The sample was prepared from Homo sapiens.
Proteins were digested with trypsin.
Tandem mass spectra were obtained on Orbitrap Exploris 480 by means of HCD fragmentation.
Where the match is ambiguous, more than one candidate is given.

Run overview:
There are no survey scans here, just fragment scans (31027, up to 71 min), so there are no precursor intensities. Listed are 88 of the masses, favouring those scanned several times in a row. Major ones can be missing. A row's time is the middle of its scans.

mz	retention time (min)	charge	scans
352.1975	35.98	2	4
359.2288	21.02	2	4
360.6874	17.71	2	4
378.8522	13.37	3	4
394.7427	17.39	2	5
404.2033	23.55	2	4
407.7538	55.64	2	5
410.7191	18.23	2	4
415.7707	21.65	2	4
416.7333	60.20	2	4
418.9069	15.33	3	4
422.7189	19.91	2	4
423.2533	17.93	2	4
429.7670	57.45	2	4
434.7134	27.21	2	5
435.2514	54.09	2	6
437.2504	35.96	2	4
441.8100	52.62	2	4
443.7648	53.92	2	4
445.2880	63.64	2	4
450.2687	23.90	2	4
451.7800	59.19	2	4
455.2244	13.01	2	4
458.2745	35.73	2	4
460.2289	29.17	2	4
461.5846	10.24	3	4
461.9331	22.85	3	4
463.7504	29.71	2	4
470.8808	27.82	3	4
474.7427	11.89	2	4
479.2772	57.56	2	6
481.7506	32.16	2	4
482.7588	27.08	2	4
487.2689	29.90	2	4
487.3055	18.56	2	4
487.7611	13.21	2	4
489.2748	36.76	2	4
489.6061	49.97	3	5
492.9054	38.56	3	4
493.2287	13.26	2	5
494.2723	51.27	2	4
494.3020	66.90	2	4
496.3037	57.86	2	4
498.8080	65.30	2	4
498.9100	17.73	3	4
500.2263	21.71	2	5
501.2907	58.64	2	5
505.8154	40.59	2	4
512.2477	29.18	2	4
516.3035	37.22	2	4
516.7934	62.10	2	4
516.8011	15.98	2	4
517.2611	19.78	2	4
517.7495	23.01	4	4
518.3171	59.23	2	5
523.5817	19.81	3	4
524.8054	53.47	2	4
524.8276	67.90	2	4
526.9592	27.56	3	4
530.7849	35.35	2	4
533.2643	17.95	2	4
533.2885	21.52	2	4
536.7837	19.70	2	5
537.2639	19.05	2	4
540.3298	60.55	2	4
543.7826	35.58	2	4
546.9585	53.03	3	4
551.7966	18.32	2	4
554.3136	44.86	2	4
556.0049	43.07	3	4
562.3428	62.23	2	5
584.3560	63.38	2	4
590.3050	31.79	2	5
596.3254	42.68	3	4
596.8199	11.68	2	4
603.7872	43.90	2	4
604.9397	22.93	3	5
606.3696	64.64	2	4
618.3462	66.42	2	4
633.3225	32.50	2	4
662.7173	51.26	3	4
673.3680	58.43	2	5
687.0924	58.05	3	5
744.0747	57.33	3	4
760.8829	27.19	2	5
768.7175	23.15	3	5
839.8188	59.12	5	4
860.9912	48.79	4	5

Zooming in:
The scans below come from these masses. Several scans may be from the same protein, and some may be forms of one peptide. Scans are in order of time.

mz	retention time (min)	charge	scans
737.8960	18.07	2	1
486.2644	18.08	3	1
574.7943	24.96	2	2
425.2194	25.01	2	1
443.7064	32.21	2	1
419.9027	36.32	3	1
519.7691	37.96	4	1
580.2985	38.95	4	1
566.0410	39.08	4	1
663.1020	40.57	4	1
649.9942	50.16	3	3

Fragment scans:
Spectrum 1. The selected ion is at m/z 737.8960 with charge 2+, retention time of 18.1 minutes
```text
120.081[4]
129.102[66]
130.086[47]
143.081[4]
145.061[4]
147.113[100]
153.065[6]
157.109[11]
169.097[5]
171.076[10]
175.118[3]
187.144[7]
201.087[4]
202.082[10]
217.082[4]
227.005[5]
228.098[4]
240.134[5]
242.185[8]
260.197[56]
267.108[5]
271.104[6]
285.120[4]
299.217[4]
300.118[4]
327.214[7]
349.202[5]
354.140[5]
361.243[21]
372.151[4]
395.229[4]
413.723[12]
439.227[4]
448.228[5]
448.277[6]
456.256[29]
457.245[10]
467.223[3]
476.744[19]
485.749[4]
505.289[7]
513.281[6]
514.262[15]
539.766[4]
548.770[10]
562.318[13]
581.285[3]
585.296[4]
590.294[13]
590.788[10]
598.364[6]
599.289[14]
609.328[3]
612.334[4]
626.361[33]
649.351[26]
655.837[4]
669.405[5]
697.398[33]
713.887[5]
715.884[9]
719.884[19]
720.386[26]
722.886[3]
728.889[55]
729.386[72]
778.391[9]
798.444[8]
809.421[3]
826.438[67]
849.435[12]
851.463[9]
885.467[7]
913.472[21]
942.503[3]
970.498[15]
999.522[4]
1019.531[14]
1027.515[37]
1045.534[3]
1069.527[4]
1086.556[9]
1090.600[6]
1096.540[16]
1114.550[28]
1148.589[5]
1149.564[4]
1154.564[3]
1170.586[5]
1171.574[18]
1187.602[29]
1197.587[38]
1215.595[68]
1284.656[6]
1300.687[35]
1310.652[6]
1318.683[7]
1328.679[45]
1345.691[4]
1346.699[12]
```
Putative IDs: {"RAVEGLAESGGSTLK": "high, 99%"}
From: Histone acetyltransferase KAT6A (KAT6A, Q92794)
Identified fragments:
* 129.102 = y1-18
* 130.086 = y1-17
* 145.061 = internal SG
* 147.113 = y1
* 201.087 = internal AE
* 202.082 = internal SGG
* 217.082 = internal ES
* 242.185 = y2-18
* 260.197 = y2
* 299.217 = a3
* 327.214 = b3
* 349.202 = b7(2+)
* 361.243 = y3
* 413.723 = b8(2+)
* 439.227 = b4-17
* 448.277 = y4
* 456.256 = b4
* 457.245 = b9(2+)
* 476.744 = b10-18(2+)
* 485.749 = b10(2+)
* 513.281 = b5
* 514.262 = b11(2+)
* 548.770 = b12-18(2+)
* 562.318 = y6
* 598.364 = a6
* 609.328 = b6-17
* 626.361 = b6
* 649.351 = y7
* 655.837 = b14-18(2+)
* 669.405 = a7
* 697.398 = b7
* 728.889 = precursor-18(2+)
* 729.386 = precursor-17(2+)
* 778.391 = y8
* 798.444 = a8
* 809.421 = b8-17
* 826.438 = b8
* 849.435 = y9
* 913.472 = b9
* 942.503 = a10
* 970.498 = b10
* 999.522 = a11
* 1019.531 = y11
* 1027.515 = b11
* 1086.556 = a12
* 1096.540 = b12-18
* 1114.550 = b12
* 1148.589 = y12
* 1187.602 = a13
* 1197.587 = b13-18
* 1215.595 = b13
* 1300.687 = a14
* 1318.683 = y14
* 1328.679 = b14

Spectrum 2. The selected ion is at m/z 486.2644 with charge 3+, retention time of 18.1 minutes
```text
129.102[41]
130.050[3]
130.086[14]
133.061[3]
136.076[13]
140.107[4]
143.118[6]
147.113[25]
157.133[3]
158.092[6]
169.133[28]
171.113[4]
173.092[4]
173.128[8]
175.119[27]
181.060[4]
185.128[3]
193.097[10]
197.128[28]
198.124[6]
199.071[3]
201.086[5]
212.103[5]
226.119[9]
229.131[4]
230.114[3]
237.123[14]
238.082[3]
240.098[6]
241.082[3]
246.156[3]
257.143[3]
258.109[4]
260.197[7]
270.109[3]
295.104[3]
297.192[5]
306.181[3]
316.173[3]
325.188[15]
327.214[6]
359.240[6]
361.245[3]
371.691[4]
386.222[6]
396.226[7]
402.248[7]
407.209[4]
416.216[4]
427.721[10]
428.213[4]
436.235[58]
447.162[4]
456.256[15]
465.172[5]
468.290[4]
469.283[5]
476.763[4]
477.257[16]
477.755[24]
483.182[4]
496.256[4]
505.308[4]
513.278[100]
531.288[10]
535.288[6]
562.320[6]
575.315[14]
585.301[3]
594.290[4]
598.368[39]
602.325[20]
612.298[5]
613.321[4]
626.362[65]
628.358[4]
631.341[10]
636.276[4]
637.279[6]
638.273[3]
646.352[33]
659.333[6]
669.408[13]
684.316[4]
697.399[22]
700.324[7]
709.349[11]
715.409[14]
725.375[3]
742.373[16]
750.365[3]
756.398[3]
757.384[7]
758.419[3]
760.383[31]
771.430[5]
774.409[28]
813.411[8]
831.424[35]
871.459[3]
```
Compared with scan 1, this peptide measures about 18.01 Da lighter. The peaks in common include that scan's b4, b5, b6, b7, y1, y2, y3 and y6. Moved by the same mass: scan 1's y7 to 631.341, y8 to 760.383, y9 to 831.424.
Putative IDs: {"RAVEGLAES(-h2o)GGSTLK": "fairly high, 85%"}
From: Histone acetyltransferase KAT6A (KAT6A, Q92794)
Identified fragments:
* 129.102 = y1-18
* 130.086 = y1-17
* 147.113 = y1
* 257.143 = b5(2+)
* 260.197 = y2
* 270.109 = internal AES(-h2o)
* 316.173 = y7(2+)
* 327.214 = b3
* 361.245 = y3
* 371.691 = y8-18(2+)
* 407.209 = y9-18(2+)
* 416.216 = y9(2+)
* 456.256 = b4
* 496.256 = b5-17
* 513.278 = b5
* 562.320 = y6
* 598.368 = a6
* 626.362 = b6
* 631.341 = y7
* 669.408 = a7
* 697.399 = b7
* 742.373 = y8-18
* 760.383 = y8
* 813.411 = y9-18
* 831.424 = y9

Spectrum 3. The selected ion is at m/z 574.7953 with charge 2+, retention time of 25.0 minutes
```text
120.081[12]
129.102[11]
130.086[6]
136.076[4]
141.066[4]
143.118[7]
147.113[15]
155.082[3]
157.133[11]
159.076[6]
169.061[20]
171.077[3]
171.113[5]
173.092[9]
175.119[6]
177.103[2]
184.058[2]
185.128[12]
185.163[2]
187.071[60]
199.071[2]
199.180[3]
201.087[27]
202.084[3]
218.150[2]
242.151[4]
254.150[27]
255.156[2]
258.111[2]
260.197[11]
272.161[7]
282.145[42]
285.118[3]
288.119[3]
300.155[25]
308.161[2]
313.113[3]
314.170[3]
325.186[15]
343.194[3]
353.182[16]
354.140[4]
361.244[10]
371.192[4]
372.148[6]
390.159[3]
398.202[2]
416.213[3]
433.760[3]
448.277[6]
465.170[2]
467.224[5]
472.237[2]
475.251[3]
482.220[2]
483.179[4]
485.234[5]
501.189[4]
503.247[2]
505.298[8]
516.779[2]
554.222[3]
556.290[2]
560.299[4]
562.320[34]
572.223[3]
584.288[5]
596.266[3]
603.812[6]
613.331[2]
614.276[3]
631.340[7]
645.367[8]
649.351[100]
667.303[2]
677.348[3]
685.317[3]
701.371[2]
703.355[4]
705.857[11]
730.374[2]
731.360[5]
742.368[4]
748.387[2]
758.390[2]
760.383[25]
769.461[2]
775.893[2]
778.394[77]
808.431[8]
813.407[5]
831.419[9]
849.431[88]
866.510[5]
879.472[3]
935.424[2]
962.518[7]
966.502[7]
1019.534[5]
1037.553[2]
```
Against scan 1, this peptide measures about 326.20 Da lighter. Shared peaks include scan 1's y2, y3, y4, y6, y7, y8, y9 and y11. Moved by the same mass: scan 1's b6 to 300.155 (b3 here), b7 to 371.192 (b4 here).
Putative IDs: {"EGLAESGGSTLK": "high, 99%"}
From: Histone acetyltransferase KAT6A (KAT6A, Q92794)
Identified fragments:
* 129.102 = y1-18
* 130.086 = y1-17
* 143.118 = internal GL-28
* 147.113 = y1
* 157.133 = internal LA-28
* 159.076 = a2
* 169.061 = b2-18
* 171.113 = internal GL
* 173.092 = internal AE-28
* 185.128 = internal LA
* 187.071 = b2
* 201.087 = internal AE
* 202.084 = internal SGG
* 242.151 = internal GLA
* 260.197 = y2
* 272.161 = a3
* 282.145 = b3-18
* 288.119 = internal AES
* 300.155 = b3
* 314.170 = internal LAE
* 353.182 = b4-18
* 361.244 = y3
* 371.192 = b4
* 416.213 = y9-18(2+)
* 448.277 = y4
* 482.220 = b5-18
* 505.298 = y5
* 562.320 = y6
* 631.340 = y7-18
* 649.351 = y7
* 760.383 = y8-18
* 778.394 = y8
* 831.419 = y9-18
* 849.431 = y9
* 962.518 = y10
* 1019.534 = y11

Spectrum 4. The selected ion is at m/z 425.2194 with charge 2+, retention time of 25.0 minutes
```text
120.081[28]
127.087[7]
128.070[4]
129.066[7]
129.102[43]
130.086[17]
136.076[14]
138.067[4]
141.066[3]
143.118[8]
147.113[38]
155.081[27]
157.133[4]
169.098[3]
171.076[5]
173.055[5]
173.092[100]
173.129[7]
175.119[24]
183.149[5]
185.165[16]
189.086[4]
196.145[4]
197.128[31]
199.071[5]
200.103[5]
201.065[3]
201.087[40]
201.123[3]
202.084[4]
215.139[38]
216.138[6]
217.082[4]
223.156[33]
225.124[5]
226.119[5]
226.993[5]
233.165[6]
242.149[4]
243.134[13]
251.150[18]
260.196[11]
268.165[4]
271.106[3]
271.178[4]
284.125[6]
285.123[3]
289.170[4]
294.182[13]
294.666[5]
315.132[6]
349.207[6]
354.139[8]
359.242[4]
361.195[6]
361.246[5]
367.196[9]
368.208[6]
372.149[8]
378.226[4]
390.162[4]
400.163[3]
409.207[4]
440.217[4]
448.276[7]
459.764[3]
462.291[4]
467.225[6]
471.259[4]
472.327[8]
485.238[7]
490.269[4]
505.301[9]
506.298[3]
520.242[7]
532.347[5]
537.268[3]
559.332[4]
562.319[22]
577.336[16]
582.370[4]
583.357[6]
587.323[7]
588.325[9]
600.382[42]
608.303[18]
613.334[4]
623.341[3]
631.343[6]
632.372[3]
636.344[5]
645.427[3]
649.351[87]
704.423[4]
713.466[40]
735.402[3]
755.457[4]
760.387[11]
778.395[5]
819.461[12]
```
Relative to scan 3, the neutral mass is about 299.15 Da lighter. Shared peaks include that scan's y1, y2, y3, y4, y5, y6, y7 and y8.
Putative IDs: {"AESGGSTLK": "high, 99%"}
From: Histone acetyltransferase KAT6A (KAT6A, Q92794)
Identified fragments:
* 129.102 = y1-18
* 130.086 = y1-17
* 147.113 = y1
* 173.092 = a2
* 201.087 = b2
* 202.084 = internal SGG
* 260.196 = y2
* 361.246 = y3
* 448.276 = y4
* 505.301 = y5
* 562.319 = y6
* 631.343 = y7-18
* 649.351 = y7
* 760.387 = y8-18
* 778.395 = y8

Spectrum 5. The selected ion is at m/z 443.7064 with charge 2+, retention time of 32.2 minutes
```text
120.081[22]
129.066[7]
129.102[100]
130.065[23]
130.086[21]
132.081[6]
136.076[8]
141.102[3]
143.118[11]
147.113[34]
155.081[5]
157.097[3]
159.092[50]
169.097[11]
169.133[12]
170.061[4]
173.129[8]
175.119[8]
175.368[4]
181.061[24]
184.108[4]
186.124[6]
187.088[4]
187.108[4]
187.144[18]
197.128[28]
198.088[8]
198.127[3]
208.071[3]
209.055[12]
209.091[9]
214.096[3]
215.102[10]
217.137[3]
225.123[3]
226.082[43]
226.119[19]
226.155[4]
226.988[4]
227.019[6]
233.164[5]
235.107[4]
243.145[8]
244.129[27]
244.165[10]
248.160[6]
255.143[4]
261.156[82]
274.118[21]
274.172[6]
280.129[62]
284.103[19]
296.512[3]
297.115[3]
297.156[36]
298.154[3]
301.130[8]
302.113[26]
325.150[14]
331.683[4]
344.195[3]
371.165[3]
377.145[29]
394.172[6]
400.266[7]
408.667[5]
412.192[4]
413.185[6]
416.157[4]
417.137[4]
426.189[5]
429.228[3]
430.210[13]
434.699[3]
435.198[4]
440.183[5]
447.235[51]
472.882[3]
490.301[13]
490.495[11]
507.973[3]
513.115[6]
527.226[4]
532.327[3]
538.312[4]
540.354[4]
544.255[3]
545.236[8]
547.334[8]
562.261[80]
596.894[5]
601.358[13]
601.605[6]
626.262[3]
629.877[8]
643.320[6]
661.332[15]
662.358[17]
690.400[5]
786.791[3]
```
Putative IDs: {"(pyro)-QNVDWNK": "high, 99%"}
From: Histone acetyltransferase KAT6A (KAT6A, Q92794)
Identified fragments:
* 129.102 = y1-18
* 130.086 = y1-17
* 147.113 = y1
* 159.092 = imm(W)
* 187.108 = internal VD-28
* 198.088 = a2
* 208.071 = b2-18
* 209.055 = b2-17
* 215.102 = internal VD
* 226.082 = b2
* 243.145 = y2-18
* 244.129 = y2-17
* 261.156 = y2
* 274.118 = internal DW-28
* 297.156 = a3
* 301.130 = internal WN
* 302.113 = internal DW
* 325.150 = b3
* 416.157 = internal DWN
* 429.228 = y3-18
* 430.210 = y3-17
* 434.699 = precursor-18(2+)
* 435.198 = precursor-17(2+)
* 447.235 = y3
* 544.255 = y4-18
* 545.236 = y4-17
* 562.261 = y4
* 626.262 = b5
* 643.320 = y5-18
* 661.332 = y5

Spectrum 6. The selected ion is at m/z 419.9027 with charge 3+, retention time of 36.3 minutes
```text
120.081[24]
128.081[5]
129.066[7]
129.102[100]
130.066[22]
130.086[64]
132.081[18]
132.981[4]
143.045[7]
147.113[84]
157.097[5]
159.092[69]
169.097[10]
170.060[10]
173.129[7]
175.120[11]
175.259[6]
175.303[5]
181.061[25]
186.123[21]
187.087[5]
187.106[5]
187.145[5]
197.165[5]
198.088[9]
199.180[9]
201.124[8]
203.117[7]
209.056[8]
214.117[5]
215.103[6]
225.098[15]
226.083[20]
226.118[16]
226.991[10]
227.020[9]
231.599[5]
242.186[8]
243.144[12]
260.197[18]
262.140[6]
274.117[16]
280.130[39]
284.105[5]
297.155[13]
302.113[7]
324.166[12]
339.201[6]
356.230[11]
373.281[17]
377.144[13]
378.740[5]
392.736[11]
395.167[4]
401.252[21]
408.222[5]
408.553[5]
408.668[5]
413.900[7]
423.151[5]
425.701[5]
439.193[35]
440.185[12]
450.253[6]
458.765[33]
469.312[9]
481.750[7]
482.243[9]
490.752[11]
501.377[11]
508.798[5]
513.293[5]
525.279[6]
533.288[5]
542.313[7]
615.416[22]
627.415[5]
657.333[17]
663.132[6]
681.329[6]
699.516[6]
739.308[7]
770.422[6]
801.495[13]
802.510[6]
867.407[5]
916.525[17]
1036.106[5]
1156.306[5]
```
Putative IDs: {"QNVDWNKLIK": "high, 99%"}
From: Histone acetyltransferase KAT6A (KAT6A, Q92794)
Identified fragments:
* 129.102 = y1-18
* 130.086 = y1-17
* 147.113 = y1
* 159.092 = imm(W)
* 186.123 = internal NV-28
* 187.106 = internal VD-28
* 187.145 = y3(2+)
* 214.117 = internal NV
* 215.103 = internal VD
* 225.098 = b2-18
* 226.083 = b2-17
* 242.186 = y2-18
* 243.144 = internal NK
* 260.197 = y2
* 274.117 = internal DW-28
* 302.113 = internal DW
* 324.166 = b3-18
* 339.201 = y8(3+)
* 356.230 = internal NKL
* 373.281 = y3
* 392.736 = y6-17(2+)
* 401.252 = y6(2+)
* 413.900 = precursor-18(3+)
* 439.193 = b4-18
* 450.253 = y7-17(2+)
* 458.765 = y7(2+)
* 469.312 = internal NKLI
* 490.752 = b8-18(2+)
* 501.377 = y4
* 615.416 = y5
* 739.308 = b6-18
* 801.495 = y6
* 867.407 = b7-18
* 916.525 = y7

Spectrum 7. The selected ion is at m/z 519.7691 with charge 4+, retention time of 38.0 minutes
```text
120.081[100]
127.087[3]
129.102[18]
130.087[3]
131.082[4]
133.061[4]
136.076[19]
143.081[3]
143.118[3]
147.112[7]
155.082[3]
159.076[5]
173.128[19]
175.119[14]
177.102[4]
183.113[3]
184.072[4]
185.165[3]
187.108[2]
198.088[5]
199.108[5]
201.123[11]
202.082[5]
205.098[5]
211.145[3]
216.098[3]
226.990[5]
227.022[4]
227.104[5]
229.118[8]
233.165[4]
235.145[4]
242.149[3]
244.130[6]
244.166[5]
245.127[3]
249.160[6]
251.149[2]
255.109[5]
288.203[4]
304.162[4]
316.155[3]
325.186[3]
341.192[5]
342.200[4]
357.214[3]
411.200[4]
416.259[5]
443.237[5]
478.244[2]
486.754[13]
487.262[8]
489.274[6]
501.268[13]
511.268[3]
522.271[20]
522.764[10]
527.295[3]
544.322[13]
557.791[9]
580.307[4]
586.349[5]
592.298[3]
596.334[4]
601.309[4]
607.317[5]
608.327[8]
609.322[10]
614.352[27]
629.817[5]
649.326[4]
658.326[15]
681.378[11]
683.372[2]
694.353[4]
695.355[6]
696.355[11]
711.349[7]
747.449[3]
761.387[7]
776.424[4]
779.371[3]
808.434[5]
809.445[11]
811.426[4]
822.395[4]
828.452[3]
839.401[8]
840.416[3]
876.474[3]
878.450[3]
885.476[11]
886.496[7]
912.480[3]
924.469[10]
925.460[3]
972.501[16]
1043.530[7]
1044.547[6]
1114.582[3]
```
Putative IDs: {"KDVSALFGGSAASGFHQQLR": "high, 99%"}
From: Histone acetyltransferase KAT6A (KAT6A, Q92794)
Identified fragments:
* 120.081 = imm(F)
* 131.082 = internal SA-28
* 143.081 = internal AA
* 159.076 = internal SA
* 175.119 = y1
* 177.102 = internal FG-28
* 184.072 = internal GGS-18
* 187.108 = internal VS
* 198.088 = internal GSA-18
* 202.082 = internal GGS
* 205.098 = internal FG
* 216.098 = internal GSA
* 227.104 = b2-17
* 242.149 = internal QL
* 244.130 = b2
* 288.203 = y2
* 325.186 = b3-18
* 341.192 = y5(2+)
* 416.259 = y3
* 443.237 = y7(2+)
* 478.244 = y8-17(2+)
* 486.754 = y8(2+)
* 501.268 = b5
* 522.271 = y9(2+)
* 527.295 = y4-17
* 544.322 = y4
* 557.791 = y10(2+)
* 592.298 = y11-18(2+)
* 596.334 = b6-18
* 601.309 = y11(2+)
* 614.352 = b6
* 629.817 = y12(2+)
* 649.326 = y13-18(2+)
* 658.326 = y13(2+)
* 681.378 = y5
* 811.426 = y6-17
* 822.395 = b17-17(2+)
* 828.452 = y6
* 885.476 = y7
* 972.501 = y8
* 1043.530 = y9
* 1114.582 = y10

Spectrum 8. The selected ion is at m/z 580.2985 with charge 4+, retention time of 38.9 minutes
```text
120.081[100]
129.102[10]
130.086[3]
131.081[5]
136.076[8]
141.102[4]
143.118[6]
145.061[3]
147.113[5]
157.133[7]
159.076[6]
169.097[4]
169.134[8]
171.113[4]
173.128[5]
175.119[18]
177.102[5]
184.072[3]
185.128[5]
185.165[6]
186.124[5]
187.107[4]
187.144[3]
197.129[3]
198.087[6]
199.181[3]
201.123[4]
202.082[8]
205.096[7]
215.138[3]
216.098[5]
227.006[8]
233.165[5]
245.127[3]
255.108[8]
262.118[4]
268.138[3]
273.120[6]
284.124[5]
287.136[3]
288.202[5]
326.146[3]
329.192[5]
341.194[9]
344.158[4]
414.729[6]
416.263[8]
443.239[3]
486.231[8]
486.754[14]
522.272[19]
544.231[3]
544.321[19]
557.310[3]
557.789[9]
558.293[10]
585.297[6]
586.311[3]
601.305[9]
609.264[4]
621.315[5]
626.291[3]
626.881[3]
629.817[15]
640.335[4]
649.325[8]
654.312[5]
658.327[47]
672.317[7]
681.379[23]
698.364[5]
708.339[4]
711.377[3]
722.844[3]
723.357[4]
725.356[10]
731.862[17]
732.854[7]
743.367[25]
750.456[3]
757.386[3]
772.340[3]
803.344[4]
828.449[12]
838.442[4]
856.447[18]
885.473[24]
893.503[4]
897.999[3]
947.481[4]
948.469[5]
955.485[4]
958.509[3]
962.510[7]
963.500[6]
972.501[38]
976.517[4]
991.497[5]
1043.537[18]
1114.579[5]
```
Compared with scan 7, the neutral mass is about 242.12 Da heavier. The peaks in common include that scan's y8(2+), y9, y9(2+), y10, y10(2+), y11(2+), y12(2+) and y13(2+).
Putative IDs: {"(cam)-GQKDVSALFGGSAASGFHQQLR": "low, 60%", "GQK(cam)DVSALFGGSAASGFHQQLR": "very low, 10%"}
From: Histone acetyltransferase KAT6A (KAT6A, Q92794), if the peptide is right
Identified fragments for the leading candidate:
* 120.081 = imm(F)
* 131.081 = internal SA-28
* 145.061 = internal GS
* 157.133 = internal AL-28
* 159.076 = internal SA
* 169.097 = internal VS-18
* 175.119 = y1
* 177.102 = b3-18(2+)
* 184.072 = internal GGS-18
* 185.128 = internal AL
* 187.107 = internal VS
* 198.087 = internal GSA-18
* 202.082 = internal GGS
* 205.096 = internal FG
* 216.098 = internal GSA
* 262.118 = internal FGG
* 273.120 = internal GGSA
* 287.136 = internal GSAA
* 288.202 = y2
* 341.194 = y5(2+)
* 414.729 = y6(2+)
* 416.263 = y3
* 443.239 = y7(2+)
* 486.231 = b4
* 486.754 = y8(2+)
* 522.272 = y9(2+)
* 544.321 = y4
* 557.789 = y10(2+)
* 558.293 = y10(2+) iso1
* 585.297 = b5
* 601.305 = y11(2+)
* 629.817 = y12(2+)
* 649.325 = y13-18(2+)
* 654.312 = b6-18
* 658.327 = y13(2+)
* 681.379 = y5
* 708.339 = b15-18(2+)
* 723.357 = y14-17(2+)
* 725.356 = b7-18
* 731.862 = y14(2+)
* 743.367 = b7
* 828.449 = y6
* 838.442 = b8-18
* 856.447 = b8
* 885.473 = y7
* 955.485 = y8-17
* 972.501 = y8
* 1043.537 = y9
* 1114.579 = y10

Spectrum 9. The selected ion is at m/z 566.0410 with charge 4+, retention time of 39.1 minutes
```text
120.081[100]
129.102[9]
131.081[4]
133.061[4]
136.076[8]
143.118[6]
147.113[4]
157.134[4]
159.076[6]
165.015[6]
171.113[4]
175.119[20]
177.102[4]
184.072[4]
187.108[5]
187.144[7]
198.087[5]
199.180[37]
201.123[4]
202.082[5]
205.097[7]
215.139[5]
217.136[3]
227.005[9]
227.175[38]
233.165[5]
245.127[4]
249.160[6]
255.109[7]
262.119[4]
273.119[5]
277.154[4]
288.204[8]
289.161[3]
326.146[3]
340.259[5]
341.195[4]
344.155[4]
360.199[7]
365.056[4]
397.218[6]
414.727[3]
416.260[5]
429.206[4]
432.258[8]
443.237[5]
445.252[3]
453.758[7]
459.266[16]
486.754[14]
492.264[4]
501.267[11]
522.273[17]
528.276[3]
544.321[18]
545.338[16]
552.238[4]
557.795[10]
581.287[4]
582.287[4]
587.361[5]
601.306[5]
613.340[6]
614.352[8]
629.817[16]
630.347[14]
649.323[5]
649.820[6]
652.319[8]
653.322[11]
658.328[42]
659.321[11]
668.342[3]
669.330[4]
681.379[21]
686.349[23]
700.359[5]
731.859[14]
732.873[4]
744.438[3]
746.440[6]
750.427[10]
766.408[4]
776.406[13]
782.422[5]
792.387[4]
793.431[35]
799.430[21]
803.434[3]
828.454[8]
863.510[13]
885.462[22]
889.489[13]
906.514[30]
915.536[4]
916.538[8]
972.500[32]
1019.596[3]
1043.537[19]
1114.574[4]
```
Relative to scan 7, the neutral mass is about 185.09 Da heavier. Recurring here: scan 7's y8(2+), y9, y9(2+), y10, y10(2+), y11(2+), y12(2+) and y13(2+). Moved by the same mass: scan 7's b5 to 686.349 (b7 here), b6 to 799.430 (b8 here).
Putative IDs: {"GQKDVSALFGGSAASGFHQQLR": "high, 99%"}
From: Histone acetyltransferase KAT6A (KAT6A, Q92794)
Identified fragments:
* 120.081 = imm(F)
* 131.081 = internal SA-28
* 159.076 = internal SA
* 175.119 = y1
* 177.102 = internal FG-28
* 184.072 = internal GGS-18
* 187.108 = internal VS
* 202.082 = internal GGS
* 205.097 = internal FG
* 262.119 = internal FGG
* 273.119 = internal GGSA
* 288.204 = y2
* 341.195 = y5(2+)
* 414.727 = y6(2+)
* 416.260 = y3
* 429.206 = b4
* 443.237 = y7(2+)
* 486.754 = y8(2+)
* 522.273 = y9(2+)
* 528.276 = b5
* 544.321 = y4
* 557.795 = y10(2+)
* 601.306 = y11(2+)
* 629.817 = y12(2+)
* 649.323 = y13-18(2+)
* 649.820 = y13-17(2+)
* 658.328 = y13(2+)
* 668.342 = b7-18
* 681.379 = y5
* 686.349 = b7
* 731.859 = y14(2+)
* 799.430 = b8
* 828.454 = y6
* 885.462 = y7
* 972.500 = y8
* 1043.537 = y9
* 1114.574 = y10

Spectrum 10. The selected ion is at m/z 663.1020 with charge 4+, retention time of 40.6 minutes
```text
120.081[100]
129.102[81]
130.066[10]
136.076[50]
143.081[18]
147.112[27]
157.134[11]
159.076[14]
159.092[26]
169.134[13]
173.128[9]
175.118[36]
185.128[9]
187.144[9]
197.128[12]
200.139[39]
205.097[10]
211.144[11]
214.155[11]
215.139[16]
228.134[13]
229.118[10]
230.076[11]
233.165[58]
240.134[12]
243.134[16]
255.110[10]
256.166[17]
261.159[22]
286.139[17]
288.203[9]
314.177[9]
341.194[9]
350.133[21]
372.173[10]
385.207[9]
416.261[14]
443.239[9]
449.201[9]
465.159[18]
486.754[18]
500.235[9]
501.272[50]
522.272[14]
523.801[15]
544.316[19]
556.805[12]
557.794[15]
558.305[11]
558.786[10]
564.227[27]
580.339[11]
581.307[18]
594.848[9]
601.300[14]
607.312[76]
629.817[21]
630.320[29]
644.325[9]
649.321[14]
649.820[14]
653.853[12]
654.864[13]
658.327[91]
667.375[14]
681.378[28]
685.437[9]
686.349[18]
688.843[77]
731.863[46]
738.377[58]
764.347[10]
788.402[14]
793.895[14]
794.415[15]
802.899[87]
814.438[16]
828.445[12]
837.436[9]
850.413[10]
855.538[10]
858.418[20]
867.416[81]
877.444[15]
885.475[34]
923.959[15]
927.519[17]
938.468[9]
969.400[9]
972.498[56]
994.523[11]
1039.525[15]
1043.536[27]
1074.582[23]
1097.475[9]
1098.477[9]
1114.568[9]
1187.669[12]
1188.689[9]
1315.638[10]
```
Compared with scan 9, the neutral mass is about 388.24 Da heavier. The peaks in common include that scan's y9, y9(2+), y10, y10(2+), y11(2+), y12(2+), y13(2+) and y14(2+). Moved by the same mass: that scan's b7 to 1074.582 (b10 here), b8 to 1187.669 (b11 here).
Putative IDs: {"FLKGQKDVSALFGGSAASGFHQQLR": "high, 99%"}
From: Histone acetyltransferase KAT6A (KAT6A, Q92794)
Identified fragments:
* 120.081 = imm(F)
* 175.118 = y1
* 233.165 = a2
* 261.159 = b2
* 288.203 = y2
* 341.194 = y5(2+)
* 416.261 = y3
* 443.239 = y7(2+)
* 486.754 = y8(2+)
* 522.272 = y9(2+)
* 544.316 = y4
* 557.794 = y10(2+)
* 601.300 = y11(2+)
* 629.817 = y12(2+)
* 630.320 = y12(2+) iso1
* 649.321 = y13-18(2+)
* 649.820 = y13-17(2+)
* 658.327 = y13(2+)
* 681.378 = y5
* 731.863 = y14(2+)
* 788.402 = y15(2+)
* 828.445 = y6
* 885.475 = y7
* 972.498 = y8
* 1043.536 = y9
* 1074.582 = b10
* 1114.568 = y10
* 1187.669 = b11
* 1315.638 = y13

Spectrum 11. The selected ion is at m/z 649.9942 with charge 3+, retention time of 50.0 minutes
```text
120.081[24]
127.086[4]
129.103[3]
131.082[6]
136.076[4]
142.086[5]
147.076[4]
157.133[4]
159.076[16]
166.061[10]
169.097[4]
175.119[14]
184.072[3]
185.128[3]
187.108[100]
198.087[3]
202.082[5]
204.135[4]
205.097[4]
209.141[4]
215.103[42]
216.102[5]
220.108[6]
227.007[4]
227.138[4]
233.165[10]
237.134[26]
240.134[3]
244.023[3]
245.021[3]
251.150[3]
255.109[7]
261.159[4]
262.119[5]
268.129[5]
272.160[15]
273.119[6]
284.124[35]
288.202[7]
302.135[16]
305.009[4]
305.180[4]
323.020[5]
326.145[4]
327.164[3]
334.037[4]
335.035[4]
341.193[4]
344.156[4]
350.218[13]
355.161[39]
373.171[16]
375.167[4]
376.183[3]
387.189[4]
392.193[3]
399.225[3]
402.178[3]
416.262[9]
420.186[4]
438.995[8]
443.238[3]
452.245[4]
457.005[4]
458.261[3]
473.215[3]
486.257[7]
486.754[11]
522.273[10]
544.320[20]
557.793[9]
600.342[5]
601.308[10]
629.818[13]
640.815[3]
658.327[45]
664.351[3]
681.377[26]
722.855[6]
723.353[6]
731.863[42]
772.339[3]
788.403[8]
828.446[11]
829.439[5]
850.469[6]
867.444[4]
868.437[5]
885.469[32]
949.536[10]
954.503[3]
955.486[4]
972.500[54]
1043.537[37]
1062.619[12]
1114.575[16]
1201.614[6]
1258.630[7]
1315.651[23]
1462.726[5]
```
Compared with scan 7, the neutral mass is about 128.09 Da lighter. Recurring here: scan 7's y8(2+), y9, y9(2+), y10, y10(2+), y11(2+), y12(2+) and y13(2+). Moved by the same mass: scan 7's b6 to 486.257 (b5 here).
Putative IDs: {"DVSALFGGSAASGFHQQLR": "high, 99%"}
From: Histone acetyltransferase KAT6A (KAT6A, Q92794)
Identified fragments:
* 120.081 = imm(F)
* 131.082 = internal SA-28
* 157.133 = internal AL-28
* 159.076 = internal SA
* 175.119 = y1
* 184.072 = internal GGS-18
* 185.128 = internal AL
* 187.108 = a2
* 202.082 = internal GGS
* 205.097 = internal FG
* 215.103 = b2
* 233.165 = internal LF-28
* 261.159 = internal LF
* 262.119 = internal FGG
* 272.160 = internal SAL
* 273.119 = internal GGSA
* 284.124 = b3-18
* 288.202 = y2
* 302.135 = b3
* 341.193 = y5(2+)
* 355.161 = b4-18
* 373.171 = b4
* 416.262 = y3
* 443.238 = y7(2+)
* 458.261 = a5
* 486.257 = b5
* 486.754 = y8(2+)
* 522.273 = y9(2+)
* 544.320 = y4
* 557.793 = y10(2+)
* 601.308 = y11(2+)
* 629.818 = y12(2+)
* 658.327 = y13(2+)
* 664.351 = y5-17
* 681.377 = y5
* 722.855 = y14-18(2+)
* 723.353 = y14-17(2+)
* 731.863 = y14(2+)
* 788.403 = y15(2+)
* 828.446 = y6
* 867.444 = y17(2+)
* 868.437 = y7-17
* 885.469 = y7
* 972.500 = y8
* 1043.537 = y9
* 1114.575 = y10
* 1201.614 = y11
* 1258.630 = y12
* 1315.651 = y13
* 1462.726 = y14

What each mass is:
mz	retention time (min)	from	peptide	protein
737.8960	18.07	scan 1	RAVEGLAESGGSTLK	KAT6A
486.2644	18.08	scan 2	RAVEGLAES(-h2o)GGSTLK	KAT6A
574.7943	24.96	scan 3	EGLAESGGSTLK	KAT6A
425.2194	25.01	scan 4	AESGGSTLK	KAT6A
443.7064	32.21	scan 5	(pyro)-QNVDWNK	KAT6A
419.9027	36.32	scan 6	QNVDWNKLIK	KAT6A
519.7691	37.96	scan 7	KDVSALFGGSAASGFHQQLR	KAT6A
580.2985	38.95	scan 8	(cam)-GQKDVSALFGGSAASGFHQQLR (uncertain)	KAT6A, if the peptide is right
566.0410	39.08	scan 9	GQKDVSALFGGSAASGFHQQLR	KAT6A
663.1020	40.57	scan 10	FLKGQKDVSALFGGSAASGFHQQLR	KAT6A
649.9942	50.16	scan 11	DVSALFGGSAASGFHQQLR	KAT6A

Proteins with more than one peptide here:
- Scans 1, 2, 3, 4, 5, 6, 7, 9, 10 and 11: 9 peptides of Histone acetyltransferase KAT6A (KAT6A, Q92794). These scans cover residues 95-119 and 124-148 of its 2004 residues. Scan 8 may belong here too.